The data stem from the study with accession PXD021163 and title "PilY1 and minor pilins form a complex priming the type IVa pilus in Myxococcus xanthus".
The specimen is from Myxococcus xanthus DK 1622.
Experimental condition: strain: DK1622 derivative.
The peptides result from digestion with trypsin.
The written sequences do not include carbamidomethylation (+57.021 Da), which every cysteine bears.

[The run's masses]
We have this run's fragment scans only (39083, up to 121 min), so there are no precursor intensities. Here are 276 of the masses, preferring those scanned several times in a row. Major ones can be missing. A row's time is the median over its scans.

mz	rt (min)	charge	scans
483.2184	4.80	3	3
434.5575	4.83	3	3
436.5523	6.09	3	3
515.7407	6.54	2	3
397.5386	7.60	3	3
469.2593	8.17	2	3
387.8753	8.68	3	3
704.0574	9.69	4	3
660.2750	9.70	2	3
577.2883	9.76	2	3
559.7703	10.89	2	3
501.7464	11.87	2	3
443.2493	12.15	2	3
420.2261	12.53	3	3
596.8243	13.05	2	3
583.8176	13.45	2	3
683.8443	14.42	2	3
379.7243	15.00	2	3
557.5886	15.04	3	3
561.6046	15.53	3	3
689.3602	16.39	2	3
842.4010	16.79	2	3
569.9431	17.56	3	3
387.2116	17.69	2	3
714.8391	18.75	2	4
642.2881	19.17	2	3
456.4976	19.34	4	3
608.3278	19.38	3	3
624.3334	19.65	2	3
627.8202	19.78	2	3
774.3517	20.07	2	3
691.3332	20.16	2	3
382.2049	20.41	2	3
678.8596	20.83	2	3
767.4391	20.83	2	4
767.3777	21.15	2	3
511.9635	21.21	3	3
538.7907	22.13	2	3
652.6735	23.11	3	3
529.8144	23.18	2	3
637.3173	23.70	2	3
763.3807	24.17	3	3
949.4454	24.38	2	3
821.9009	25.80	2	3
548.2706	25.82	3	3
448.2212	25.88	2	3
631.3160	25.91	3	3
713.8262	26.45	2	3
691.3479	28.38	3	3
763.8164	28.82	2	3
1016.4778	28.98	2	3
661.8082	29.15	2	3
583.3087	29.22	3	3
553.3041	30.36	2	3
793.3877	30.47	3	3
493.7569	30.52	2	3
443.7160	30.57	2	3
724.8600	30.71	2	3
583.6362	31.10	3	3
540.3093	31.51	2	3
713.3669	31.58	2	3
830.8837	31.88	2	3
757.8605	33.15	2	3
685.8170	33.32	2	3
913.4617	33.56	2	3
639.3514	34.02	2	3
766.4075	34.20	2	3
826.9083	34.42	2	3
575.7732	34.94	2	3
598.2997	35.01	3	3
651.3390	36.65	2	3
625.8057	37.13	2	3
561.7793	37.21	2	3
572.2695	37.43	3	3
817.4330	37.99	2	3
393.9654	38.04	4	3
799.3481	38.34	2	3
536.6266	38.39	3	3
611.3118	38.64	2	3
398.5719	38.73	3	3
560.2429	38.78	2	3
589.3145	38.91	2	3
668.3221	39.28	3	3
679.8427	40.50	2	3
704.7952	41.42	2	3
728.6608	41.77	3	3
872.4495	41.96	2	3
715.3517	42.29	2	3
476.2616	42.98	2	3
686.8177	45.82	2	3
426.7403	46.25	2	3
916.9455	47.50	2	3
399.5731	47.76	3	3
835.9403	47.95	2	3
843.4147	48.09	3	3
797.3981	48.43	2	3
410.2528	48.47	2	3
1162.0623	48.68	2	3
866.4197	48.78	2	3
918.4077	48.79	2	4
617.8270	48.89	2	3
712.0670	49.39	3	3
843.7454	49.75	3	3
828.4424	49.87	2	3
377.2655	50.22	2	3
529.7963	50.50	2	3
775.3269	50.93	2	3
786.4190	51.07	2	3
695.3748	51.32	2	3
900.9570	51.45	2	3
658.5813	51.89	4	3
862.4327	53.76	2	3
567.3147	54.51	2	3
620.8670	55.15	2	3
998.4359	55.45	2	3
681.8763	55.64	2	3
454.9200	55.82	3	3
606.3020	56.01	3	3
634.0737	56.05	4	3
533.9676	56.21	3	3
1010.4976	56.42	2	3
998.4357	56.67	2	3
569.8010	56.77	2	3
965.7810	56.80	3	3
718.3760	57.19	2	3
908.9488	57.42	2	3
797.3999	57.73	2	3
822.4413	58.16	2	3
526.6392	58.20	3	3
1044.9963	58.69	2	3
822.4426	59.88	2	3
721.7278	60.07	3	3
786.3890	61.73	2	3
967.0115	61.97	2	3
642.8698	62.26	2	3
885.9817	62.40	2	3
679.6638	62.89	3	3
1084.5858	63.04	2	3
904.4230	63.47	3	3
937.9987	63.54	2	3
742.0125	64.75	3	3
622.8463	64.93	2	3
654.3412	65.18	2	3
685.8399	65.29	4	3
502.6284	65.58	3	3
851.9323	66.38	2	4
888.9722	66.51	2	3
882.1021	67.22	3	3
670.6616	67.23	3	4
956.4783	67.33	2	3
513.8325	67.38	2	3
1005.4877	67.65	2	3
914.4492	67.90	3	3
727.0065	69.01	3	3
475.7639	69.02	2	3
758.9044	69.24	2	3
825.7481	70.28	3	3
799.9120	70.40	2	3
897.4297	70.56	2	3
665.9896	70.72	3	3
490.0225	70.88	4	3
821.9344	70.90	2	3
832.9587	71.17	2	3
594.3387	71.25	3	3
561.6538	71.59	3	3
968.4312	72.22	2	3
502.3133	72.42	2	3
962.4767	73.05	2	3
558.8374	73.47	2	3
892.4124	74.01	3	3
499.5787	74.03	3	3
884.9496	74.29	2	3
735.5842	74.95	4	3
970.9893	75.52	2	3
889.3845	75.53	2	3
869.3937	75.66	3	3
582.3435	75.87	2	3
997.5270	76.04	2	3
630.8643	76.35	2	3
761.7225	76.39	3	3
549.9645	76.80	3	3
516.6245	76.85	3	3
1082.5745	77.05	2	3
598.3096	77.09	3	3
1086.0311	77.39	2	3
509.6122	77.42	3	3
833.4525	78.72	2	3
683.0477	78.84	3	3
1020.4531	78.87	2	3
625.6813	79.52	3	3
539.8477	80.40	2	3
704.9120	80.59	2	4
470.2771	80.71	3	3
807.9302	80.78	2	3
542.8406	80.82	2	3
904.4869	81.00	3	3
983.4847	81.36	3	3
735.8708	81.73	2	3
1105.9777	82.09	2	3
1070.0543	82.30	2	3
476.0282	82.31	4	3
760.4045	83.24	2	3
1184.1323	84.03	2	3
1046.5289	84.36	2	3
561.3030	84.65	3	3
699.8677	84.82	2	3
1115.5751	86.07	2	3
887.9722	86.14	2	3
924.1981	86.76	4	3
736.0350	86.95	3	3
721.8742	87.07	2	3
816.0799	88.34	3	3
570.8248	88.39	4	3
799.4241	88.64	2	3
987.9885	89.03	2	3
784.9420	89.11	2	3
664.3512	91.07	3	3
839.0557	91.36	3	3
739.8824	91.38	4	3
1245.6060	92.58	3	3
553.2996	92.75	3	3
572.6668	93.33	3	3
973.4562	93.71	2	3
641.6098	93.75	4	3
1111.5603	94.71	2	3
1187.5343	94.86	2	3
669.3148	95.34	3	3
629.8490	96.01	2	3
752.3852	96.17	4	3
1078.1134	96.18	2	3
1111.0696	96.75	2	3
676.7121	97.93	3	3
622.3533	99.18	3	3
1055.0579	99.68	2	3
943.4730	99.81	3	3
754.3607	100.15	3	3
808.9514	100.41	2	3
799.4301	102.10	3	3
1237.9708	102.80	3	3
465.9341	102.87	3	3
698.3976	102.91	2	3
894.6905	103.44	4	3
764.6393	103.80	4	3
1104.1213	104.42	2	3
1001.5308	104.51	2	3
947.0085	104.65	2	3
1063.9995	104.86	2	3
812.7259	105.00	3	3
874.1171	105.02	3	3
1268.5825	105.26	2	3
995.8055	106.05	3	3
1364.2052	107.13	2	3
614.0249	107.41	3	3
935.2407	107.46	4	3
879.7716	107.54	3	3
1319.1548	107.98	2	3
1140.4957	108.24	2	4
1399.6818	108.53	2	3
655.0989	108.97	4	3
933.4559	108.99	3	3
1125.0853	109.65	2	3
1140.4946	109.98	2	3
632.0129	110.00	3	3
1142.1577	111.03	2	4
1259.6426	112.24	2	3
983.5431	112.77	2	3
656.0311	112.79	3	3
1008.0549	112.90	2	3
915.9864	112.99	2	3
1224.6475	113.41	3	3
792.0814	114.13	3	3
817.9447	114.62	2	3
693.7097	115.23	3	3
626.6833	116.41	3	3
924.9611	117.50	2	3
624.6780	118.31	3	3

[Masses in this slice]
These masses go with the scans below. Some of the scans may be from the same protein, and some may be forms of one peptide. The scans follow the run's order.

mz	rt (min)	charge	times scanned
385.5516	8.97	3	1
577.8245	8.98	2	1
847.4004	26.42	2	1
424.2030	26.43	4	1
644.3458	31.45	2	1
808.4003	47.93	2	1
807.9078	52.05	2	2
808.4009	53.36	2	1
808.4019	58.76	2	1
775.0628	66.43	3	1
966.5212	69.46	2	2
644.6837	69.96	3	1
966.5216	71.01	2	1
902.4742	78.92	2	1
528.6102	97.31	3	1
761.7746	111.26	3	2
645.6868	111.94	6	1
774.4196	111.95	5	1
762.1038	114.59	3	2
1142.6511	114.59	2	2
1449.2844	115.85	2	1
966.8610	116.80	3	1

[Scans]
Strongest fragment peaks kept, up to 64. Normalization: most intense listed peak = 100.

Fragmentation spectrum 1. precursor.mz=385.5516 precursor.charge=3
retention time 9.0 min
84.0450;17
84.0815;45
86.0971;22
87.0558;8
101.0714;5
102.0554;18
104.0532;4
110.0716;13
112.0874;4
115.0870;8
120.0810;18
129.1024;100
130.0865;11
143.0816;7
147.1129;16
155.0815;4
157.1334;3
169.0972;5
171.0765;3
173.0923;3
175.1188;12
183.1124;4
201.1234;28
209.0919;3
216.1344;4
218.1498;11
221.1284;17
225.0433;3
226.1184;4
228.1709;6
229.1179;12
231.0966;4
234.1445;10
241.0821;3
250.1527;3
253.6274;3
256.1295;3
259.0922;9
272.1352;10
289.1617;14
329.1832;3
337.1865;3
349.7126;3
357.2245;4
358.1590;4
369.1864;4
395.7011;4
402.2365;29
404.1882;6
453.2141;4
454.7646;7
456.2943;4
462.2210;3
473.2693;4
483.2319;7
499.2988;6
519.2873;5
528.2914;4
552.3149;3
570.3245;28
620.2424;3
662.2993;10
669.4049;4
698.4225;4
Interpretation: VEEVKPAPASK (very high, 99%)
Peak assignments: 84.0450 -> imm E-18, 84.0815 -> imm K-17, 102.0554 -> imm E, 129.1024 -> y1-18, 130.0865 -> y1-17, 147.1129 -> y1, 201.1234 -> a2, 216.1344 -> y2-18, 229.1179 -> b2, 234.1445 -> y2, 256.1295 -> internal PAS, 337.1865 -> internal PAPA, 349.7126 -> y7^2, 358.1590 -> b3, 402.2365 -> y4, 454.7646 -> y9-18^2, 473.2693 -> y5, 519.2873 -> y10-18^2, 528.2914 -> y10^2, 552.3149 -> y6-18, 570.3245 -> y6, 698.4225 -> y7

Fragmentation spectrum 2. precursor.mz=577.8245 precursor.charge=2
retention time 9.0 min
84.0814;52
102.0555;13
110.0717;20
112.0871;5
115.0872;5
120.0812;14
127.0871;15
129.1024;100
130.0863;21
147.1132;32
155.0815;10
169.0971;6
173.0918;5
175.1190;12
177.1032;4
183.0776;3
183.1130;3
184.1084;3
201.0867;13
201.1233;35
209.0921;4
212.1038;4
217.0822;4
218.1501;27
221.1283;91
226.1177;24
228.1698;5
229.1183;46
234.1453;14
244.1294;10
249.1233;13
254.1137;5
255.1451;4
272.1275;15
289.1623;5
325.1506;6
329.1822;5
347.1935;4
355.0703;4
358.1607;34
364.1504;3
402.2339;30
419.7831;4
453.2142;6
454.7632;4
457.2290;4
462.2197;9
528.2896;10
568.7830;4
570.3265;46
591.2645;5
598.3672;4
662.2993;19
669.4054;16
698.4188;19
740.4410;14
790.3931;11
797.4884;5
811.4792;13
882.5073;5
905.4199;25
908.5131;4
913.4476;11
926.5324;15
The same neutral mass as scan 1, in a different charge state and at about the same time. The peaks in common include that scan's b2, b3, y1, y2, y4, y6, y7 and y10^2.
Interpretation: VEEVKPAPASK (very high, 99%)
Peak assignments: 84.0814 -> imm K-17, 102.0555 -> imm E, 129.1024 -> y1-18, 130.0863 -> y1-17, 147.1132 -> y1, 201.1233 -> a2, 229.1183 -> b2, 234.1453 -> y2, 358.1607 -> b3, 402.2339 -> y4, 454.7632 -> y9-18^2, 457.2290 -> b4, 528.2896 -> y10^2, 570.3265 -> y6, 698.4188 -> y7, 797.4884 -> y8, 908.5131 -> y9-18, 926.5324 -> y9
Likely also present: TFDKAEDEAK (2+, m/z 577.27): 218.1501 -> y2, 249.1233 -> b2, 347.1935 -> y3, 364.1504 -> b3, 462.2197 -> y4, 591.2645 -> y5, 662.2993 -> y6, 790.3931 -> y7, 905.4199 -> y8

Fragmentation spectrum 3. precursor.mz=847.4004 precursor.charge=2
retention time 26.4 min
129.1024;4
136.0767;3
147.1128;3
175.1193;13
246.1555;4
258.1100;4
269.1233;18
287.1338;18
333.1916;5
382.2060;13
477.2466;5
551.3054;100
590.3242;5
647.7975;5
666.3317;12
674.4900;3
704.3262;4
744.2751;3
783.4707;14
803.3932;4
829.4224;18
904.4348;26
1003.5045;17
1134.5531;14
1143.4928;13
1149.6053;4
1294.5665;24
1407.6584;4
Interpretation: GGATICMVTHDPAHAR (very high, 99%)
Peak assignments: 175.1193 -> y1, 246.1555 -> y2, 269.1233 -> b4-18, 287.1338 -> b4, 382.2060 -> b5-18, 551.3054 -> y5, 647.7975 -> y11^2, 666.3317 -> y6, 704.3262 -> y12^2, 803.3932 -> y7, 904.4348 -> y8, 1003.5045 -> y9, 1134.5531 -> y10, 1143.4928 -> b11, 1294.5665 -> y11, 1407.6584 -> y12

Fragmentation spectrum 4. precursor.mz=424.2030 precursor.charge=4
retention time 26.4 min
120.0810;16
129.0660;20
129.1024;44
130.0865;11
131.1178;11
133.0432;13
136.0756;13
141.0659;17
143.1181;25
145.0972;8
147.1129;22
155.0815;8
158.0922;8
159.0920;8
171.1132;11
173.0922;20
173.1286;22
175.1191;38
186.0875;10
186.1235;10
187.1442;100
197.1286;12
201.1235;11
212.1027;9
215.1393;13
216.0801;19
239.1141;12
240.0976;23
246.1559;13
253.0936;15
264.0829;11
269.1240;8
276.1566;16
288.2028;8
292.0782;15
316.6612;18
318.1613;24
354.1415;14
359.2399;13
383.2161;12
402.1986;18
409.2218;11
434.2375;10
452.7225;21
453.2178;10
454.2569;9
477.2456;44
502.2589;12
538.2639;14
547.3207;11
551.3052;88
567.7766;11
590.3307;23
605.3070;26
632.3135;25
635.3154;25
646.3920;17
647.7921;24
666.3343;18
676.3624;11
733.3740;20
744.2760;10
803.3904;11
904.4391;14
Same neutral mass as scan 3, in a different charge state and at about the same time. The peaks in common include scan 3's y1, y2, y5, y6, y7, y8 and y11^2.
Interpretation: GGATICMVTHDPAHAR (very high, 99%)
Peak assignments: 133.0432 -> imm C(cam), 158.0922 -> a3, 175.1191 -> y1, 186.0875 -> b3, 246.1559 -> y2, 269.1240 -> b4-18, 276.1566 -> y5^2, 354.1415 -> internal THD, 383.2161 -> y3, 402.1986 -> y7^2, 452.7225 -> y8^2, 454.2569 -> y4, 502.2589 -> y9^2, 551.3052 -> y5, 567.7766 -> y10^2, 647.7921 -> y11^2, 666.3343 -> y6, 803.3904 -> y7, 904.4391 -> y8

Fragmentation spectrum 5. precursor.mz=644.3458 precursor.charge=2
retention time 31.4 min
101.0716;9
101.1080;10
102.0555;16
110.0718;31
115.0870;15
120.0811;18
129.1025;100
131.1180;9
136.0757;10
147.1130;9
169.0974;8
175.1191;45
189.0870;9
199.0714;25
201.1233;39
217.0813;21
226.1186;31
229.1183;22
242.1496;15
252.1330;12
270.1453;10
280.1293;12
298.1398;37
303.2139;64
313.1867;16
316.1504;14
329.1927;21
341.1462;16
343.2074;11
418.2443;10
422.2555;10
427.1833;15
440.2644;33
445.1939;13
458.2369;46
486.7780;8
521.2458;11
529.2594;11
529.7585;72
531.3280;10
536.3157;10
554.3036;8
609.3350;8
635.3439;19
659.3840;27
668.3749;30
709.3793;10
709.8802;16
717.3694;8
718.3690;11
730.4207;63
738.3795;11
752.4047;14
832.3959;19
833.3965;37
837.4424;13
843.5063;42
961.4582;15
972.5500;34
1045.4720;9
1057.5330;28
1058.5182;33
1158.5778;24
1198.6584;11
Interpretation: ESVELAQIN[Deamidated]KR (very high, 99%)
Peak assignments: 101.0716 -> imm Q, 101.1080 -> imm K, 102.0555 -> a1, 175.1191 -> y1, 189.0870 -> a2, 199.0714 -> b2-18, 217.0813 -> b2, 298.1398 -> b3-18, 303.2139 -> y2, 313.1867 -> internal LAQ, 316.1504 -> b3, 418.2443 -> y3, 422.2555 -> y7^2, 427.1833 -> b4-18, 445.1939 -> b4, 486.7780 -> y8^2, 531.3280 -> y4, 536.3157 -> y9^2, 635.3439 -> prec-18^2, 659.3840 -> y5, 730.4207 -> y6, 843.5063 -> y7, 972.5500 -> y8

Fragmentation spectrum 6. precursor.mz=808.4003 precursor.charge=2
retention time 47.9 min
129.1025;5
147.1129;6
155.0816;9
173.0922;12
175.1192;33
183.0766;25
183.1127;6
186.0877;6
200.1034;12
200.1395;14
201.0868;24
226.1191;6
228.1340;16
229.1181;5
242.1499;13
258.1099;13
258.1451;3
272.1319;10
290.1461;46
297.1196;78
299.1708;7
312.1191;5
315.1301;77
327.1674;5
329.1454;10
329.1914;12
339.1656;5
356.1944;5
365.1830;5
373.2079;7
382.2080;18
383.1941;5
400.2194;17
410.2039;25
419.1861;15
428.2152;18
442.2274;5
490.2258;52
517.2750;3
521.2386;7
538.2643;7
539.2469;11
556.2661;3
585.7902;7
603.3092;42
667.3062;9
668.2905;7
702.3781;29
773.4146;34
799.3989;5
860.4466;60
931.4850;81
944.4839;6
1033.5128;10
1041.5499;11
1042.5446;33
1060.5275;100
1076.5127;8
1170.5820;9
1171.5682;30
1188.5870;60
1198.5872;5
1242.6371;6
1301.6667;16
Interpretation: EANLQEASAVIAEN[Deamidated]R (very high, 99%)
Peak assignments: 173.0922 -> a2, 175.1192 -> y1, 183.0766 -> b2-18, 186.0877 -> internal AN, 200.1395 -> internal NL-28, 201.0868 -> b2, 228.1340 -> internal NL, 242.1499 -> internal LQ, 258.1099 -> internal QE, 258.1451 -> internal SAV, 290.1461 -> y2, 297.1196 -> b3-18, 299.1708 -> internal ANL, 315.1301 -> b3, 329.1454 -> internal QEA, 356.1944 -> internal NLQ, 400.2194 -> a4, 410.2039 -> b4-18, 419.1861 -> y3, 428.2152 -> b4, 442.2274 -> internal LQEA, 490.2258 -> y4, 538.2643 -> b5-18, 539.2469 -> b5-17, 585.7902 -> y11-18^2, 603.3092 -> y5, 667.3062 -> b6-18, 668.2905 -> b6-17, 702.3781 -> y6, 773.4146 -> y7, 799.3989 -> prec-18^2, 860.4466 -> y8, 931.4850 -> y9, 1060.5275 -> y10, 1170.5820 -> y11-18, 1171.5682 -> y11-17, 1188.5870 -> y11, 1301.6667 -> y12

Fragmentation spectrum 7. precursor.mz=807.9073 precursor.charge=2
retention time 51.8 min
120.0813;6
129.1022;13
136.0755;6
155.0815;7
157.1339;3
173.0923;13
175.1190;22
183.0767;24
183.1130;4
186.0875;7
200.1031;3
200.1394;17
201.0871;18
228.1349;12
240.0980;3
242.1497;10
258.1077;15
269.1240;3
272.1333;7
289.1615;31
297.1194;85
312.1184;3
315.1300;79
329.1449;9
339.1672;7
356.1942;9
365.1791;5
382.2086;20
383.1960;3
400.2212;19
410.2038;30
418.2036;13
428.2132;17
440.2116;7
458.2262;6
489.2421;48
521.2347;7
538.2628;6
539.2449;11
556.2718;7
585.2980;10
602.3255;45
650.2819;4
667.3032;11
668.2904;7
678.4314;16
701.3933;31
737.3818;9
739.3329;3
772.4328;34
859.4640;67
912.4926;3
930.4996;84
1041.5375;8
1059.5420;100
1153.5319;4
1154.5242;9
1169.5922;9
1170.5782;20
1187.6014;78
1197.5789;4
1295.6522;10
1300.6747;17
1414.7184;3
Relative to scan 6, this peptide measures about 0.99 Da lighter. Recurring here: that scan's b2, b3, b4 and y1. Shifted by that mass: that scan's y2 to 289.1615, y3 to 418.2036, y4 to 489.2421, y5 to 602.3255, y6 to 701.3933.
Interpretation: EANLQEASAVIAENR (very high, 99%)
Peak assignments: 173.0923 -> a2, 175.1190 -> y1, 183.0767 -> b2-18, 186.0875 -> internal AN, 200.1394 -> internal NL-28, 201.0871 -> b2, 228.1349 -> internal NL, 240.0980 -> internal QE-18, 242.1497 -> internal LQ, 258.1077 -> internal QE, 272.1333 -> y2-17, 289.1615 -> y2, 297.1194 -> b3-18, 315.1300 -> b3, 329.1449 -> internal QEA, 356.1942 -> internal NLQ, 400.2212 -> a4, 410.2038 -> b4-18, 418.2036 -> y3, 428.2132 -> b4, 489.2421 -> y4, 538.2628 -> b5-18, 539.2449 -> b5-17, 556.2718 -> b5, 585.2980 -> y5-17, 602.3255 -> y5, 667.3032 -> b6-18, 668.2904 -> b6-17, 701.3933 -> y6, 772.4328 -> y7, 859.4640 -> y8, 912.4926 -> y9-18, 930.4996 -> y9, 1041.5375 -> y10-18, 1059.5420 -> y10, 1169.5922 -> y11-18, 1170.5782 -> y11-17, 1187.6014 -> y11, 1300.6747 -> y12, 1414.7184 -> y13

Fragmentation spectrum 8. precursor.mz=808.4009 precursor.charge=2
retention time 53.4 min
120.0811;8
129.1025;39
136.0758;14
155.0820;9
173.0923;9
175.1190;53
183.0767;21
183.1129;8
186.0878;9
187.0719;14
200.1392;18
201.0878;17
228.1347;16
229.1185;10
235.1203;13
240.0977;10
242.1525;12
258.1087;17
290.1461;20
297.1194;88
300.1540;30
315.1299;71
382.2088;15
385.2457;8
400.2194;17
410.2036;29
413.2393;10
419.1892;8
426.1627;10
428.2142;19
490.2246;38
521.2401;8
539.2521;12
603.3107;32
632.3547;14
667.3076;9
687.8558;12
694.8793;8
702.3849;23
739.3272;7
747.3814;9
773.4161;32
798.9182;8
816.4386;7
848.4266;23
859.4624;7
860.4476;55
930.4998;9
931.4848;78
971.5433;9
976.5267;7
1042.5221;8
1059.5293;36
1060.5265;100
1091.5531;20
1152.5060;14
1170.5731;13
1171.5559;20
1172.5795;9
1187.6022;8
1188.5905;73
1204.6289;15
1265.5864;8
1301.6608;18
Same precursor as scan 6, but 5 min later. The peaks in common include that scan's y5, y6, y7, y8, y9, y10, y11 and y12.
Interpretation: EANLQEASAVIAEN[Deamidated]R (very high, 99%)
Peak assignments: 173.0923 -> a2, 175.1190 -> y1, 183.0767 -> b2-18, 186.0878 -> internal AN, 200.1392 -> internal NL-28, 201.0878 -> b2, 228.1347 -> internal NL, 240.0977 -> internal QE-18, 242.1525 -> internal LQ, 258.1087 -> internal QE, 290.1461 -> y2, 297.1194 -> b3-18, 315.1299 -> b3, 400.2194 -> a4, 410.2036 -> b4-18, 413.2393 -> internal VIAE, 419.1892 -> y3, 428.2142 -> b4, 490.2246 -> y4, 539.2521 -> b5-17, 603.3107 -> y5, 667.3076 -> b6-18, 702.3849 -> y6, 739.3272 -> b7-17, 773.4161 -> y7, 860.4476 -> y8, 931.4848 -> y9, 1042.5221 -> y10-18, 1060.5265 -> y10, 1170.5731 -> y11-18, 1171.5559 -> y11-17, 1188.5905 -> y11, 1301.6608 -> y12

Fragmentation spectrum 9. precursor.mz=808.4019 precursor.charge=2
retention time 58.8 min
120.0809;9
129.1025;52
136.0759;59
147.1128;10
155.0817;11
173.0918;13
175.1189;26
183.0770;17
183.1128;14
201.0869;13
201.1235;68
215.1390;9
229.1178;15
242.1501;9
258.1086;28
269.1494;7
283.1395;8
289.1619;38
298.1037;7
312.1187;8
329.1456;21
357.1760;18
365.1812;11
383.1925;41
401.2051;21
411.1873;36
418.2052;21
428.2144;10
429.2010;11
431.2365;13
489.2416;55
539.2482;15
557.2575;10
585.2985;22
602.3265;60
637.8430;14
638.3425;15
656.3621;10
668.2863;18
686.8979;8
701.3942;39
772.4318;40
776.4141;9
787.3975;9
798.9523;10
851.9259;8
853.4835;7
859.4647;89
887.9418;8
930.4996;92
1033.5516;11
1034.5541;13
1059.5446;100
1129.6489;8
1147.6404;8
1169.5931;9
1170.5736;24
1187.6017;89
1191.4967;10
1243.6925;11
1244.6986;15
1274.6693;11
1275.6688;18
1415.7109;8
Compared with scan 7, the neutral mass is about 0.99 Da heavier. The peaks in common include scan 7's y4, y5, y6, y7, y8, y9, y10 and y11. Shifted by that mass: that scan's b4 to 429.2010, b5 to 557.2575, y13 to 1415.7109.
Interpretation: EAN[Deamidated]LQEASAVIAENR (very high, 99%)
Peak assignments: 173.0918 -> a2, 175.1189 -> y1, 183.0770 -> b2-18, 201.0869 -> b2, 201.1235 -> internal N[Deamidated]L-28, 229.1178 -> internal N[Deamidated]L, 242.1501 -> internal LQ, 258.1086 -> internal QE, 289.1619 -> y2, 298.1037 -> b3-18, 329.1456 -> internal QEA, 357.1760 -> internal N[Deamidated]LQ, 401.2051 -> a4, 411.1873 -> b4-18, 418.2052 -> y3, 428.2144 -> internal AN[Deamidated]LQ, 429.2010 -> b4, 489.2416 -> y4, 539.2482 -> b5-18, 557.2575 -> b5, 585.2985 -> y5-17, 602.3265 -> y5, 668.2863 -> b6-18, 701.3942 -> y6, 772.4318 -> y7, 859.4647 -> y8, 930.4996 -> y9, 1059.5446 -> y10, 1169.5931 -> y11-18, 1170.5736 -> y11-17, 1187.6017 -> y11, 1415.7109 -> y13

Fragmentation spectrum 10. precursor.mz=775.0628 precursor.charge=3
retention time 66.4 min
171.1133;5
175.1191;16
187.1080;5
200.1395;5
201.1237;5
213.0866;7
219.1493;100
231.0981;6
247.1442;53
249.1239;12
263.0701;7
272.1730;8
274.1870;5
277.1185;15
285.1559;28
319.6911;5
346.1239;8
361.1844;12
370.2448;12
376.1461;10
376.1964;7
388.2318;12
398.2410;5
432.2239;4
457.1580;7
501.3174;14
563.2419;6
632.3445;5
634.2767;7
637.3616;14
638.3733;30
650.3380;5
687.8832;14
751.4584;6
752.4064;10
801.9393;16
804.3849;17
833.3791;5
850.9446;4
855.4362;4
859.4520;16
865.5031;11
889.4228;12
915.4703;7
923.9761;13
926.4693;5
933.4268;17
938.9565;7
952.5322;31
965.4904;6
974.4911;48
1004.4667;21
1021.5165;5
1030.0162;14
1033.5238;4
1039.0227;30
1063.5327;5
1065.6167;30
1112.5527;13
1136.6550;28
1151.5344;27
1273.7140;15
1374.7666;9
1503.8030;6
Interpretation: VFETEDVETHALSNIHLNVR (very high, 99%)
Peak assignments: 175.1191 -> y1, 201.1237 -> internal LS, 213.0866 -> internal ET-18, 219.1493 -> a2, 231.0981 -> internal ET, 247.1442 -> b2, 249.1239 -> internal FE-28, 274.1870 -> y2, 277.1185 -> internal FE, 319.6911 -> y5^2, 346.1239 -> internal TED, 388.2318 -> y3, 501.3174 -> y4, 637.3616 -> y11^2, 638.3733 -> y5, 687.8832 -> y12^2, 751.4584 -> y6, 752.4064 -> y13^2, 801.9393 -> y14^2, 850.9446 -> y15-17^2, 859.4520 -> y15^2, 865.5031 -> y7, 915.4703 -> y16-17^2, 923.9761 -> y16^2, 952.5322 -> y8, 965.4904 -> y17-18^2, 974.4911 -> y17^2, 1030.0162 -> y18-18^2, 1039.0227 -> y18^2, 1065.6167 -> y9, 1112.5527 -> y19^2, 1136.6550 -> y10, 1273.7140 -> y11, 1374.7666 -> y12, 1503.8030 -> y13

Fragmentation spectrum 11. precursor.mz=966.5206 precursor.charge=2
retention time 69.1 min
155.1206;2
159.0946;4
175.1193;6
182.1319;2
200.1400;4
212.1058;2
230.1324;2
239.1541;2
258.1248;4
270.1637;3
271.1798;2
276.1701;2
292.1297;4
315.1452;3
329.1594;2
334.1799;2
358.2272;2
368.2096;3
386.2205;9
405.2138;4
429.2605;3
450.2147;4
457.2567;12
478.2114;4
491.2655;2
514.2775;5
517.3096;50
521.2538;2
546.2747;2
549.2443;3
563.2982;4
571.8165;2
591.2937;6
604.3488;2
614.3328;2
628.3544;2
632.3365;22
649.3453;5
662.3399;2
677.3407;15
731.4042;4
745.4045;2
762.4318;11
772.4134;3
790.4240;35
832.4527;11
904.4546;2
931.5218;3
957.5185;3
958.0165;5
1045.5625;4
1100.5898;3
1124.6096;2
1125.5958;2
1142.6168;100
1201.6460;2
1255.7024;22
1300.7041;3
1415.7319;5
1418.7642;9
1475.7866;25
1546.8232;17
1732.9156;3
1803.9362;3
Interpretation: KAWAGYLPNVTVN[Deamidated]GAITR (very high, 99%)
Peak assignments: 175.1193 -> y1, 200.1400 -> b2, 258.1248 -> internal AW, 276.1701 -> y2, 292.1297 -> internal AGY, 315.1452 -> internal WAG, 329.1594 -> internal AWA, 358.2272 -> a3, 368.2096 -> b3-18, 386.2205 -> b3, 405.2138 -> internal AGYL, 429.2605 -> a4, 457.2567 -> b4, 478.2114 -> internal WAGY, 514.2775 -> b5, 517.3096 -> y5, 563.2982 -> y11-17^2, 571.8165 -> y11^2, 628.3544 -> y12^2, 632.3365 -> y6, 649.3453 -> a6, 677.3407 -> b6, 731.4042 -> y7, 762.4318 -> a7, 790.4240 -> b7, 832.4527 -> y8, 931.5218 -> y9, 957.5185 -> prec-18^2, 958.0165 -> prec-17^2, 1045.5625 -> y10, 1100.5898 -> b10, 1124.6096 -> y11-18, 1125.5958 -> y11-17, 1142.6168 -> y11, 1201.6460 -> b11, 1255.7024 -> y12, 1300.7041 -> b12, 1415.7319 -> b13, 1418.7642 -> y13, 1475.7866 -> y14, 1546.8232 -> y15, 1732.9156 -> y16, 1803.9362 -> y17

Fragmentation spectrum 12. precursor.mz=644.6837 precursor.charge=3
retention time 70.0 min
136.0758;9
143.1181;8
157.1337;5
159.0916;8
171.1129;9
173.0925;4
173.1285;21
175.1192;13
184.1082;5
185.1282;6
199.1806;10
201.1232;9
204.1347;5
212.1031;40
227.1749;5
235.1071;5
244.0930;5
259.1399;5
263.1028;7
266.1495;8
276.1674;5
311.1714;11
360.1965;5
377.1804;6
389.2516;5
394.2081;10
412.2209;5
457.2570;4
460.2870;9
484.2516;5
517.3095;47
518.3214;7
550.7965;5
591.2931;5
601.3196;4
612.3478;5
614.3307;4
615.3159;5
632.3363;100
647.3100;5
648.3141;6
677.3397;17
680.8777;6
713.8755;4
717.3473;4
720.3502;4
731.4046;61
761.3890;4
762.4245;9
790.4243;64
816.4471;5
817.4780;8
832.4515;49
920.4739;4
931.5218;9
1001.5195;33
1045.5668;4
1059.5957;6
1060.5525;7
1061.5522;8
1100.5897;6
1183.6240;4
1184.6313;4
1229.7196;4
Same neutral mass as scan 11, in a different charge state. Shared peaks include that scan's y1, y2, y5, y6, y7, y8, y9 and y10.
Interpretation: KAWAGYLPNVTVN[Deamidated]GAITR (very high, 99%)
Peak assignments: 136.0758 -> imm Y, 157.1337 -> internal AI-28, 159.0916 -> imm W, 173.1285 -> internal VT-28, 175.1192 -> y1, 184.1082 -> internal PN-28, 185.1282 -> internal AI, 201.1232 -> internal VT, 212.1031 -> internal PN, 244.0930 -> internal N[Deamidated]GA, 259.1399 -> y2-17, 276.1674 -> y2, 311.1714 -> internal PNV, 389.2516 -> y3, 412.2209 -> internal PNVT, 457.2570 -> b4, 460.2870 -> y4, 517.3095 -> y5, 550.7965 -> b10^2, 601.3196 -> b11^2, 614.3307 -> y6-18, 615.3159 -> y6-17, 632.3363 -> y6, 677.3397 -> b6, 731.4046 -> y7, 762.4245 -> a7, 790.4243 -> b7, 832.4515 -> y8, 931.5218 -> y9, 1001.5195 -> b9, 1045.5668 -> y10, 1100.5897 -> b10, 1183.6240 -> b11-18, 1184.6313 -> b11-18 iso1

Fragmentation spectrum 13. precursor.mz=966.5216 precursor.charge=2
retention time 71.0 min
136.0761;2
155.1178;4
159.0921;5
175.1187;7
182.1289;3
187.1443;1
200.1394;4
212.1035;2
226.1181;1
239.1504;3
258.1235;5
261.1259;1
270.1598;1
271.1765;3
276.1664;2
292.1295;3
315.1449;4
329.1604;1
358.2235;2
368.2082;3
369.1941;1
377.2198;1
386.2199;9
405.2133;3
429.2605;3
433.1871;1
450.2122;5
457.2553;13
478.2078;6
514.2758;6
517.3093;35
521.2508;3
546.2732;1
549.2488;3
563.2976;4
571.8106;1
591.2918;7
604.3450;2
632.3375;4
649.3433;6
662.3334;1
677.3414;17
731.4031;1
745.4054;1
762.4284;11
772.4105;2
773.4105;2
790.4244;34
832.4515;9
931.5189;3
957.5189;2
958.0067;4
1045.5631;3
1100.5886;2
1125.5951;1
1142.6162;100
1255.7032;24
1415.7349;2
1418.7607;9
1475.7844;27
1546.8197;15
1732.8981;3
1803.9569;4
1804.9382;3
Same neutral mass as scan 12, at another charge. Shared peaks include that scan's y1, y2, y5, y6, y7, y8, y9 and y10.
Interpretation: KAWAGYLPNVTVN[Deamidated]GAITR (very high, 99%)
Peak assignments: 136.0761 -> imm Y, 159.0921 -> imm W, 175.1187 -> y1, 182.1289 -> b2-18, 200.1394 -> b2, 212.1035 -> internal PN, 258.1235 -> internal AW, 276.1664 -> y2, 292.1295 -> internal AGY, 315.1449 -> internal WAG, 329.1604 -> internal AWA, 358.2235 -> a3, 368.2082 -> b3-18, 369.1941 -> b3-17, 386.2199 -> b3, 405.2133 -> internal AGYL, 429.2605 -> a4, 457.2553 -> b4, 478.2078 -> internal WAGY, 514.2758 -> b5, 517.3093 -> y5, 563.2976 -> y11-17^2, 571.8106 -> y11^2, 632.3375 -> y6, 649.3433 -> a6, 677.3414 -> b6, 731.4031 -> y7, 762.4284 -> a7, 790.4244 -> b7, 832.4515 -> y8, 931.5189 -> y9, 957.5189 -> prec-18^2, 958.0067 -> prec-17^2, 1045.5631 -> y10, 1100.5886 -> b10, 1125.5951 -> y11-17, 1142.6162 -> y11, 1255.7032 -> y12, 1415.7349 -> b13, 1418.7607 -> y13, 1475.7844 -> y14, 1546.8197 -> y15, 1732.8981 -> y16

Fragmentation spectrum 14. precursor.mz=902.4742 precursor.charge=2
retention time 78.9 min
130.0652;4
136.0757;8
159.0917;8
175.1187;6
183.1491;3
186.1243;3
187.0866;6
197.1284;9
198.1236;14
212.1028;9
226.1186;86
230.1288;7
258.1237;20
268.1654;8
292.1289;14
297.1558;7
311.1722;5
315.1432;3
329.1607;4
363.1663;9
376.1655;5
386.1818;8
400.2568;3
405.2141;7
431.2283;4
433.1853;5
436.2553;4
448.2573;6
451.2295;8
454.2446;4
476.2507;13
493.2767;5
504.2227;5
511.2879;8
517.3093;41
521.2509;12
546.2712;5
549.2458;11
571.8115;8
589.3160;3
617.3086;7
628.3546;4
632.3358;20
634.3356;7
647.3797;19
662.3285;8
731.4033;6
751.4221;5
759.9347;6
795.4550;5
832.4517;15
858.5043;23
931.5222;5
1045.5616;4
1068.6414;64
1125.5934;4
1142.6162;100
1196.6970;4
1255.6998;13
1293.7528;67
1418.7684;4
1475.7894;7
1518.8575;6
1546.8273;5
Compared with scan 11, this peptide measures about 128.09 Da lighter. Shared peaks include that scan's y10, y11, y11^2, y12, y12^2, y13, y14 and y15. Shifted by that mass: that scan's b3 to 258.1237 (b2 here), b4 to 329.1607 (b3 here), b5 to 386.1818 (b4 here), b6 to 549.2458 (b5 here), b7 to 662.3285 (b6 here).
Interpretation: AWAGYLPNVTVN[Deamidated]GAITR (very high, 99%)
Peak assignments: 136.0757 -> imm Y, 159.0917 -> imm W, 175.1187 -> y1, 230.1288 -> a2, 258.1237 -> b2, 292.1289 -> internal AGY, 311.1722 -> internal PNV, 315.1432 -> internal WAG, 329.1607 -> b3, 386.1818 -> b4, 405.2141 -> internal AGYL, 431.2283 -> internal GYLP, 511.2879 -> internal PNVTV, 517.3093 -> y5, 521.2509 -> a5, 549.2458 -> b5, 571.8115 -> y11^2, 628.3546 -> y12^2, 632.3358 -> y6, 634.3356 -> a6, 662.3285 -> b6, 731.4033 -> y7, 832.4517 -> y8, 931.5222 -> y9, 1045.5616 -> y10, 1125.5934 -> y11-17, 1142.6162 -> y11, 1255.6998 -> y12, 1418.7684 -> y13, 1475.7894 -> y14, 1546.8273 -> y15

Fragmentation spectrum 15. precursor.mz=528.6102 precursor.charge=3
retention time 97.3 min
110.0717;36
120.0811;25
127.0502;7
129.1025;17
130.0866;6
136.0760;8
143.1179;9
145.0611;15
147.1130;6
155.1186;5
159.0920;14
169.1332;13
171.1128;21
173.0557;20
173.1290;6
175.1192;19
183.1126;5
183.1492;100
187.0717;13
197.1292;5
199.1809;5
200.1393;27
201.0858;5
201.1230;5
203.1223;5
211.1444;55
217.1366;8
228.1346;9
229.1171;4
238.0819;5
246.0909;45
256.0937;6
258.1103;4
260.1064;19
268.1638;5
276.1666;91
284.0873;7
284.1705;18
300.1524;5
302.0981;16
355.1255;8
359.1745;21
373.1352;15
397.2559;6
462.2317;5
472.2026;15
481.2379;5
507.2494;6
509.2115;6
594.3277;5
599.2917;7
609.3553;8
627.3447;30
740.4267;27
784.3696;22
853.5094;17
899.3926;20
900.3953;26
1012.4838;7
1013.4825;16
Interpretation: N[Deamidated]GEAVMQLLTELHK (very high, 98%)
Peak assignments: 110.0717 -> imm H, 129.1025 -> y1-18, 130.0866 -> y1-17, 145.0611 -> a2, 147.1130 -> y1, 173.0557 -> b2, 258.1103 -> internal GEA, 284.0873 -> b3-18, 284.1705 -> y2, 300.1524 -> internal EAV, 302.0981 -> b3, 355.1255 -> b4-18, 359.1745 -> internal VMQ, 373.1352 -> b4, 397.2559 -> y3, 472.2026 -> b5, 481.2379 -> internal TELH, 627.3447 -> y5, 740.4267 -> y6, 853.5094 -> y7

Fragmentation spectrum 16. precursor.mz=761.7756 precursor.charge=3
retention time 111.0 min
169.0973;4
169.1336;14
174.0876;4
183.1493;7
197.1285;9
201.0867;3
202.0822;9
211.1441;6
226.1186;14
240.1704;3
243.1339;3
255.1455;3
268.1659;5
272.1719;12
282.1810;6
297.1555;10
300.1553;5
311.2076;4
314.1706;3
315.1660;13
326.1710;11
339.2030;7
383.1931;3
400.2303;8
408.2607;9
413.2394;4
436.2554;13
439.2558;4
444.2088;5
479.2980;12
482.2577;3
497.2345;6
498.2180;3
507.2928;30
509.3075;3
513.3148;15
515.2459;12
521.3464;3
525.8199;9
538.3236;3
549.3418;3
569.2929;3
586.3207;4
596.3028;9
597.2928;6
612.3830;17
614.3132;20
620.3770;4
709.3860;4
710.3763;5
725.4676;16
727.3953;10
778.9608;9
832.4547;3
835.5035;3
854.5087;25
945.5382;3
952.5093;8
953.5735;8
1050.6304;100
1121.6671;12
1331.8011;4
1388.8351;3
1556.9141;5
Interpretation: NSIEAVIPAGPLAPVEIVIQPR (very high, 99%)
Peak assignments: 169.0973 -> internal PA, 169.1336 -> internal PV-28, 174.0876 -> a2, 183.1493 -> internal IP-28, 197.1285 -> internal PV, 201.0867 -> internal EA, 202.0822 -> b2, 211.1441 -> internal IP, 226.1186 -> internal QP, 243.1339 -> internal IE, 255.1455 -> y2-17, 268.1659 -> internal GPL, 272.1719 -> y2, 282.1810 -> internal IPA, 297.1555 -> b3-18, 300.1553 -> internal EAV, 314.1706 -> internal IEA, 315.1660 -> b3, 326.1710 -> internal PVE, 339.2030 -> internal IQP, 400.2303 -> y3, 413.2394 -> internal IEAV, 436.2554 -> internal PAGPL, 439.2558 -> internal PVEI, 444.2088 -> b4, 497.2345 -> b5-18, 498.2180 -> b5-17, 507.2928 -> internal PAGPLA, 513.3148 -> y4, 515.2459 -> b5, 525.8199 -> y9^2, 538.3236 -> internal PVEIV, 586.3207 -> a6, 596.3028 -> b6-18, 597.2928 -> b6-17, 612.3830 -> y5, 614.3132 -> b6, 709.3860 -> b7-18, 710.3763 -> b7-17, 725.4676 -> y6, 727.3953 -> b7, 778.9608 -> y15^2, 835.5035 -> y16^2, 854.5087 -> y7, 952.5093 -> b10, 953.5735 -> y8, 1050.6304 -> y9, 1121.6671 -> y10, 1331.8011 -> y12, 1388.8351 -> y13, 1556.9141 -> y15

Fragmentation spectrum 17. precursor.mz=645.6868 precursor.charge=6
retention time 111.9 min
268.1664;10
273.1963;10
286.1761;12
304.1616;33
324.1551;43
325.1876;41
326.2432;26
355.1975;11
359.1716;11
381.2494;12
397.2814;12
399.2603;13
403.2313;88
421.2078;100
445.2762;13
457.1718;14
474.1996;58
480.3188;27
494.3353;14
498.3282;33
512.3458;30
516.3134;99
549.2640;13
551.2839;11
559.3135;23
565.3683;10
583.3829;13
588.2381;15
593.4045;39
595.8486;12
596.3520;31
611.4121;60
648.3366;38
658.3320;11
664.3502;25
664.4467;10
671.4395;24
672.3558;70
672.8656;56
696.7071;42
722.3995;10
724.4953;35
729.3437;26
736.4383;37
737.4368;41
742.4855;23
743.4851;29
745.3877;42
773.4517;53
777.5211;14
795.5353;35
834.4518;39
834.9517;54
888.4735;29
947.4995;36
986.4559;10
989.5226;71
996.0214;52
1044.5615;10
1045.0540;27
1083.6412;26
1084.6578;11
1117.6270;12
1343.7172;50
Interpretation: LVLATLLALDNPNFDVAPPPEPQVPEKTDTGVLVER with an M+1 precursor (high, 95%)
Peak assignments: 268.1664 -> internal VAP, 286.1761 -> internal LAT, 304.1616 -> y2, 324.1551 -> internal PPE, 325.1876 -> internal PQV, 326.2432 -> b3, 355.1975 -> internal PEK, 359.1716 -> internal PNF, 397.2814 -> b4, 399.2603 -> internal LATL, 403.2313 -> y3, 421.2078 -> internal PPPE, 474.1996 -> internal PNFD, 480.3188 -> b5-18, 498.3282 -> b5, 516.3134 -> y4, 549.2640 -> internal PPEPQ, 551.2839 -> internal PEPQV, 559.3135 -> y10^2, 593.4045 -> b6-18, 611.4121 -> b6, 648.3366 -> internal PPEPQV, 664.3502 -> y18^3, 672.3558 -> y12^2, 696.7071 -> y19^3, 724.4953 -> b7, 773.4517 -> y7, 777.5211 -> b8-18, 795.5353 -> b8, 834.4518 -> y15^2, 834.9517 -> y15^2 iso1, 888.4735 -> y8, 947.4995 -> y17^2, 989.5226 -> y9, 996.0214 -> y18^2, 1044.5615 -> y19^2, 1045.0540 -> y19^2 iso1, 1117.6270 -> y10, 1343.7172 -> y12

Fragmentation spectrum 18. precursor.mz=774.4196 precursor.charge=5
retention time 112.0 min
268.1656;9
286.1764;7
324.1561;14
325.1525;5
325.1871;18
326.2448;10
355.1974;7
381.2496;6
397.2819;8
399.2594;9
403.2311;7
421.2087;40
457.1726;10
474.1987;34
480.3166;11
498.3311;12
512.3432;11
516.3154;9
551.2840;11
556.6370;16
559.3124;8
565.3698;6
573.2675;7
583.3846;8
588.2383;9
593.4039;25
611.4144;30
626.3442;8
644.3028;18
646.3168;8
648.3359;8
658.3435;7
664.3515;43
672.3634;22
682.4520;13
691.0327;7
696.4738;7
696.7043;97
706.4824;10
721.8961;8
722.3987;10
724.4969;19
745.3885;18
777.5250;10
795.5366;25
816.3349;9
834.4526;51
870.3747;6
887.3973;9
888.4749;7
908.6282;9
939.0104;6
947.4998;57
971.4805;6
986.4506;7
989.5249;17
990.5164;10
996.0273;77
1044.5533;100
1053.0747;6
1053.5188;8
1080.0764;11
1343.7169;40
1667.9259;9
Interpretation: LVLATLLALDNPNFDVAPPPEPQVPEKTDTGVLVER (very high, 99%)
Peak assignments: 268.1656 -> internal VAP, 286.1764 -> internal LAT, 324.1561 -> internal PPE, 325.1871 -> internal PQV, 326.2448 -> b3, 355.1974 -> internal PEK, 397.2819 -> b4, 399.2594 -> internal LATL, 403.2311 -> y3, 421.2087 -> internal PPPE, 474.1987 -> internal PNFD, 480.3166 -> b5-18, 498.3311 -> b5, 516.3154 -> y4, 551.2840 -> internal PEPQV, 556.6370 -> y15^3, 559.3124 -> y10^2, 573.2675 -> internal PNFDV, 593.4039 -> b6-18, 611.4144 -> b6, 644.3028 -> internal PNFDVA, 646.3168 -> internal PPPEPQ, 648.3359 -> internal PPEPQV, 664.3515 -> y18^3, 672.3634 -> y12^2, 696.7043 -> y19^3, 706.4824 -> b7-18, 721.8961 -> y13^2, 722.3987 -> y13^2 iso1, 724.4969 -> b7, 777.5250 -> b8-18, 795.5366 -> b8, 834.4526 -> y15^2, 888.4749 -> y8, 908.6282 -> b9, 947.4998 -> y17^2, 989.5249 -> y9, 996.0273 -> y18^2, 1044.5533 -> y19^2, 1080.0764 -> y20^2, 1343.7169 -> y12

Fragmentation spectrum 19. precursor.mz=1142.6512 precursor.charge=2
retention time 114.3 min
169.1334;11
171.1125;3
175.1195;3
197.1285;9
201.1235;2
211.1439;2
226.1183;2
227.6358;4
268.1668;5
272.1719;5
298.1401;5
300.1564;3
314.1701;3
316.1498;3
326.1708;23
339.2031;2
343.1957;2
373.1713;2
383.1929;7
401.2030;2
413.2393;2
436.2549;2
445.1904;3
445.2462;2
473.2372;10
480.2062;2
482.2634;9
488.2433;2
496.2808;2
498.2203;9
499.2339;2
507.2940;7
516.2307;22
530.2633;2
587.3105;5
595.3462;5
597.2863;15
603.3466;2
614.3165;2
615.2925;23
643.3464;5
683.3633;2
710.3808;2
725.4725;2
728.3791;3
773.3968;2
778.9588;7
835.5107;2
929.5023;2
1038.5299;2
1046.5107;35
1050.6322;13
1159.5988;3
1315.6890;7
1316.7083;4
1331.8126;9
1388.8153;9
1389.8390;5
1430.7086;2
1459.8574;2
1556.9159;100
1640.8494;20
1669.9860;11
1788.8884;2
Compared with scan 16, the neutral mass is about 0.98 Da heavier. Shared peaks include that scan's y2, y6, y9, y12, y13, y15, y15^2 and y16^2. Moved by the same mass: that scan's b3 to 316.1498, b4 to 445.1904, b5 to 516.2307, b6 to 615.2925, b7 to 728.3791.
Interpretation: N[Deamidated]SIEAVIPAGPLAPVEIVIQPR (very high, 98%)
Peak assignments: 169.1334 -> internal PV-28, 171.1125 -> internal AV, 175.1195 -> y1, 197.1285 -> internal PV, 201.1235 -> internal SI, 211.1439 -> internal IP, 226.1183 -> internal QP, 268.1668 -> internal GPL, 272.1719 -> y2, 298.1401 -> b3-18, 300.1564 -> internal EAV, 314.1701 -> internal IEA, 316.1498 -> b3, 326.1708 -> internal PVE, 339.2031 -> internal IQP, 401.2030 -> internal SIEA, 413.2393 -> internal IEAV, 436.2549 -> internal PAGPL, 445.1904 -> b4, 496.2808 -> y4-17, 498.2203 -> b5-18, 507.2940 -> internal PAGPLA, 516.2307 -> b5, 595.3462 -> y5-17, 597.2863 -> b6-18, 615.2925 -> b6, 710.3808 -> b7-18, 725.4725 -> y6, 728.3791 -> b7, 778.9588 -> y15^2, 835.5107 -> y16^2, 1050.6322 -> y9, 1331.8126 -> y12, 1388.8153 -> y13, 1459.8574 -> y14, 1556.9159 -> y15, 1669.9860 -> y16

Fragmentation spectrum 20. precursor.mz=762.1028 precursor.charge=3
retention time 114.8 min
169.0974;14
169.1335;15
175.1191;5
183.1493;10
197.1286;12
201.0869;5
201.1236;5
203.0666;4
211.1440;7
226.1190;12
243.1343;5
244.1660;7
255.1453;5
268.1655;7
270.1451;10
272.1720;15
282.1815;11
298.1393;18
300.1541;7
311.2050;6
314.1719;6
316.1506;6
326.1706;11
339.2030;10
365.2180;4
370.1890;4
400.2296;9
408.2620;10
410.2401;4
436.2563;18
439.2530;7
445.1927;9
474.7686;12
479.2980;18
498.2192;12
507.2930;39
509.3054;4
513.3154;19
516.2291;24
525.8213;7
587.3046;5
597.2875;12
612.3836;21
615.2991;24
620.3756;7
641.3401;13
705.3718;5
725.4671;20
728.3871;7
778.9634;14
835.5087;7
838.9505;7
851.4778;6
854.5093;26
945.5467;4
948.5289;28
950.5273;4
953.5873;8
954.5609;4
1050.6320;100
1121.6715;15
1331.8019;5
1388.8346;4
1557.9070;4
Same neutral mass as scan 19, at another charge. The peaks in common include scan 19's y1, y2, y6, y9, y12, y13, y15^2 and y16^2.
Interpretation: N[Deamidated]SIEAVIPAGPLAPVEIVIQPR (very high, 98%)
Peak assignments: 169.0974 -> internal PA, 169.1335 -> internal PV-28, 175.1191 -> y1, 183.1493 -> internal IP-28, 197.1286 -> internal PV, 201.0869 -> internal EA, 201.1236 -> internal SI, 203.0666 -> b2, 211.1440 -> internal IP, 226.1190 -> internal QP, 243.1343 -> internal IE, 255.1453 -> y2-17, 268.1655 -> internal GPL, 272.1720 -> y2, 282.1815 -> internal IPA, 298.1393 -> b3-18, 300.1541 -> internal EAV, 314.1719 -> internal IEA, 316.1506 -> b3, 326.1706 -> internal PVE, 339.2030 -> internal IQP, 400.2296 -> y3, 436.2563 -> internal PAGPL, 439.2530 -> internal PVEI, 445.1927 -> b4, 498.2192 -> b5-18, 507.2930 -> internal PAGPLA, 513.3154 -> y4, 516.2291 -> b5, 525.8213 -> y9^2, 587.3046 -> a6, 597.2875 -> b6-18, 612.3836 -> y5, 615.2991 -> b6, 725.4671 -> y6, 728.3871 -> b7, 778.9634 -> y15^2, 835.5087 -> y16^2, 854.5093 -> y7, 953.5873 -> y8, 1050.6320 -> y9, 1121.6715 -> y10, 1331.8019 -> y12, 1388.8346 -> y13

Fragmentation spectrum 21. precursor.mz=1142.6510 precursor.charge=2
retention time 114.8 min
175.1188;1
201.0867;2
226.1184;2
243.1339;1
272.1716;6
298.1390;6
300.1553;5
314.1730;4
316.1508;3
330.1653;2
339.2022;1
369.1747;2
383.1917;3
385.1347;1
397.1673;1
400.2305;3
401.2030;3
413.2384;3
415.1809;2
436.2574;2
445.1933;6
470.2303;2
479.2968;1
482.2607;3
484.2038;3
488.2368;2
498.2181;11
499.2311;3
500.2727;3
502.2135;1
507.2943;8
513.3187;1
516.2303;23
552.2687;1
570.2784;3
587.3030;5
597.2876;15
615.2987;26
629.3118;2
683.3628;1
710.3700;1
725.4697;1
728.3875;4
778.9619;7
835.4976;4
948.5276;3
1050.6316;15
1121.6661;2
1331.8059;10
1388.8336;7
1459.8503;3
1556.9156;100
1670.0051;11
The same precursor as scan 19. The peaks in common include that scan's y6, y9, y12, y13, y15, y15^2, y16 and y16^2.
Interpretation: N[Deamidated]SIEAVIPAGPLAPVEIVIQPR (very high, 98%)
Peak assignments: 175.1188 -> y1, 201.0867 -> internal EA, 226.1184 -> internal QP, 243.1339 -> internal IE, 272.1716 -> y2, 298.1390 -> b3-18, 300.1553 -> internal EAV, 314.1730 -> internal IEA, 316.1508 -> b3, 330.1653 -> internal SIE, 339.2022 -> internal IQP, 400.2305 -> y3, 401.2030 -> internal SIEA, 413.2384 -> internal IEAV, 436.2574 -> internal PAGPL, 445.1933 -> b4, 488.2368 -> a5, 498.2181 -> b5-18, 507.2943 -> internal PAGPLA, 513.3187 -> y4, 516.2303 -> b5, 587.3030 -> a6, 597.2876 -> b6-18, 615.2987 -> b6, 710.3700 -> b7-18, 725.4697 -> y6, 728.3875 -> b7, 778.9619 -> y15^2, 835.4976 -> y16^2, 1050.6316 -> y9, 1121.6661 -> y10, 1331.8059 -> y12, 1388.8336 -> y13, 1556.9156 -> y15, 1670.0051 -> y16

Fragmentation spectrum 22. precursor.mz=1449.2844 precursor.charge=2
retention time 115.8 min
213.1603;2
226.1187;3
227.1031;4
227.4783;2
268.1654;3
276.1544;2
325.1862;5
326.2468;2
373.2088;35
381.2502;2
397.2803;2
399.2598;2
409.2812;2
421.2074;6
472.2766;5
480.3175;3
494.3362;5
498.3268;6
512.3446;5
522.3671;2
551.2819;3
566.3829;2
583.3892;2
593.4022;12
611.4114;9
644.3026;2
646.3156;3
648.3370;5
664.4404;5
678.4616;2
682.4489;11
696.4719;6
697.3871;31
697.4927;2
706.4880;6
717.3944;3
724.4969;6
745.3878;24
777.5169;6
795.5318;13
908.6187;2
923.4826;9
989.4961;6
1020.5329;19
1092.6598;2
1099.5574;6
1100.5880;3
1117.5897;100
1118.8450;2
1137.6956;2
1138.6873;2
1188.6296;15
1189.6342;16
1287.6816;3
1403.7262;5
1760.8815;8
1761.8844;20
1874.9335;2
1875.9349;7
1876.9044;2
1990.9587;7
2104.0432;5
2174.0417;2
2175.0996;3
Compared with scan 18, the neutral mass is about 970.51 Da lighter. The peaks in common include that scan's b3, b4, b5, b6, b7, b8 and b9. Shifted by that mass: scan 18's y12 to 373.2088 (y3 here).
Interpretation: LVLATLLALDNPNFDVAPPPEPQVPEK (very high, 99%)
Peak assignments: 213.1603 -> b2, 226.1187 -> internal PQ, 227.1031 -> internal PE, 268.1654 -> internal VAP, 276.1544 -> y2, 325.1862 -> internal PQV, 326.2468 -> b3, 373.2088 -> y3, 397.2803 -> b4, 399.2598 -> internal LATL, 421.2074 -> internal PPPE, 472.2766 -> y4, 480.3175 -> b5-18, 498.3268 -> b5, 551.2819 -> internal PEPQV, 593.4022 -> b6-18, 611.4114 -> b6, 644.3026 -> internal PNFDVA, 646.3156 -> internal PPPEPQ, 648.3370 -> internal PPEPQV, 697.3871 -> y6, 706.4880 -> b7-18, 724.4969 -> b7, 777.5169 -> b8-18, 795.5318 -> b8, 908.6187 -> b9, 923.4826 -> y8, 1020.5329 -> y9, 1117.5897 -> y10, 1137.6956 -> b11, 1188.6296 -> y11, 1189.6342 -> y11 iso1, 1287.6816 -> y12, 1760.8815 -> y16, 1874.9335 -> y17

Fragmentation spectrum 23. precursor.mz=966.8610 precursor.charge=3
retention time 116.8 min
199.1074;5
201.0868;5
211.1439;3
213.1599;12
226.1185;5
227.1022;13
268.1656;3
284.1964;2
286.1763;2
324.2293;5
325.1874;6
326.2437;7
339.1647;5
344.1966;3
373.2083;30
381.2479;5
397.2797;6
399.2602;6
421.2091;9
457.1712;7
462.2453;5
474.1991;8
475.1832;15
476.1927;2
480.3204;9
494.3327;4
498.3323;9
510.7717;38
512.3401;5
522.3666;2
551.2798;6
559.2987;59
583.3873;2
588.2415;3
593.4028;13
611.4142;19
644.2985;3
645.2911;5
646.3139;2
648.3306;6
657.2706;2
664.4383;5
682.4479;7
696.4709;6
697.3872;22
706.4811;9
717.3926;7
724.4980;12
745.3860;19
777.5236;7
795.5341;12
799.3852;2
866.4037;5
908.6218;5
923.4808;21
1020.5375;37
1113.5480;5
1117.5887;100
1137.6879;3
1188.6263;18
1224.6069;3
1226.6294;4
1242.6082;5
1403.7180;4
Interpretation: LVLATLLALDNPNFDVAPPPEPQVPEK with an M+1 precursor (high, 85%); alternatively LVLATLLALDDPNFDVAPPPEPQVPEK (very low, 5%)
The fragments do not clearly separate these candidates.
Peak assignments for the leading candidate: 199.1074 -> internal PE-28, 213.1599 -> b2, 226.1185 -> internal PQ, 227.1022 -> internal PE, 268.1656 -> internal VAP, 284.1964 -> internal VLA, 286.1763 -> internal LAT, 325.1874 -> internal PQV, 326.2437 -> b3, 373.2083 -> y3, 397.2797 -> b4, 399.2602 -> internal LATL, 421.2091 -> internal PPPE, 462.2453 -> y8^2, 474.1991 -> internal PNFD, 480.3204 -> b5-18, 498.3323 -> b5, 510.7717 -> y9^2, 551.2798 -> internal PEPQV, 559.2987 -> y10^2, 593.4028 -> b6-18, 611.4142 -> b6, 648.3306 -> internal PPEPQV, 697.3872 -> y6, 706.4811 -> b7-18, 724.4980 -> b7, 777.5236 -> b8-18, 795.5341 -> b8, 908.6218 -> b9, 923.4808 -> y8, 1020.5375 -> y9, 1117.5887 -> y10, 1137.6879 -> b11, 1188.6263 -> y11

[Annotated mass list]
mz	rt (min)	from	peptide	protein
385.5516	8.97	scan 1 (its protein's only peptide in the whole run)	VEEVKPAPASK	Uncharacterized protein (Q1DDY7) (rests on one peptide)
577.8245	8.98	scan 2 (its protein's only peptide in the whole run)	VEEVKPAPASK	Uncharacterized protein (Q1DDY7) (rests on one peptide)
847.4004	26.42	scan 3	GGATICMVTHDPAHAR	ABC transporter, ATP-binding protein (Q1CWG5)
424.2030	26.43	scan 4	GGATICMVTHDPAHAR	ABC transporter, ATP-binding protein (Q1CWG5)
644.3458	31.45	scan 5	ESVELAQIN[Deamidated]KR	Outer membrane efflux protein domain protein (Q1CYB4)
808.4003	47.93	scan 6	EANLQEASAVIAEN[Deamidated]R	Outer membrane efflux protein domain protein (Q1CYB4)
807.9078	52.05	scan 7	EANLQEASAVIAENR	Outer membrane efflux protein domain protein (Q1CYB4)
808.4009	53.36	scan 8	EANLQEASAVIAEN[Deamidated]R	Outer membrane efflux protein domain protein (Q1CYB4)
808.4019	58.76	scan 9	EAN[Deamidated]LQEASAVIAENR	Outer membrane efflux protein domain protein (Q1CYB4)
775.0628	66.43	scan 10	VFETEDVETHALSNIHLNVR	ABC transporter, ATP-binding protein (Q1CWG5)
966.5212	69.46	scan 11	KAWAGYLPNVTVN[Deamidated]GAITR	Outer membrane efflux protein domain protein (Q1CYB4)
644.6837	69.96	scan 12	KAWAGYLPNVTVN[Deamidated]GAITR	Outer membrane efflux protein domain protein (Q1CYB4)
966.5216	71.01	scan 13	KAWAGYLPNVTVN[Deamidated]GAITR	Outer membrane efflux protein domain protein (Q1CYB4)
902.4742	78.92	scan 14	AWAGYLPNVTVN[Deamidated]GAITR	Outer membrane efflux protein domain protein (Q1CYB4)
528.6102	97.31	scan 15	N[Deamidated]GEAVMQLLTELHK	ABC transporter, ATP-binding protein (Q1CWG5)
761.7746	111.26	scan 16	NSIEAVIPAGPLAPVEIVIQPR	Outer membrane efflux protein domain protein (Q1CYB4)
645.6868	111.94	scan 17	LVLATLLALDNPNFDVAPPPEPQVPEKTDTGVLVER with an M+1 precursor	Outer membrane efflux protein domain protein (Q1CYB4)
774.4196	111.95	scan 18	LVLATLLALDNPNFDVAPPPEPQVPEKTDTGVLVER	Outer membrane efflux protein domain protein (Q1CYB4)
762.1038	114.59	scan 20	N[Deamidated]SIEAVIPAGPLAPVEIVIQPR	Outer membrane efflux protein domain protein (Q1CYB4)
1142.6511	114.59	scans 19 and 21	N[Deamidated]SIEAVIPAGPLAPVEIVIQPR	Outer membrane efflux protein domain protein (Q1CYB4)
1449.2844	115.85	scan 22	LVLATLLALDNPNFDVAPPPEPQVPEK	Outer membrane efflux protein domain protein (Q1CYB4)
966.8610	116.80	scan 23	LVLATLLALDNPNFDVAPPPEPQVPEK with an M+1 precursor	Outer membrane efflux protein domain protein (Q1CYB4)

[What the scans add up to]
- Scans 3, 4, 10 and 15: 3 peptides of ABC transporter, ATP-binding protein (MXAN_7145, Q1CWG5). These scans cover residues 23-42 and 189-218 of its 238 residues.
- Scans 5, 6, 7, 8, 9, 11, 12, 13, 14, 16, 17, 18, 19, 20, 21, 22 and 23: 7 peptides of Outer membrane efflux protein domain protein (MXAN_6487, Q1CYB4). These scans cover residues 53-92, 210-245, 258-268 and 316-330 of its 467 residues.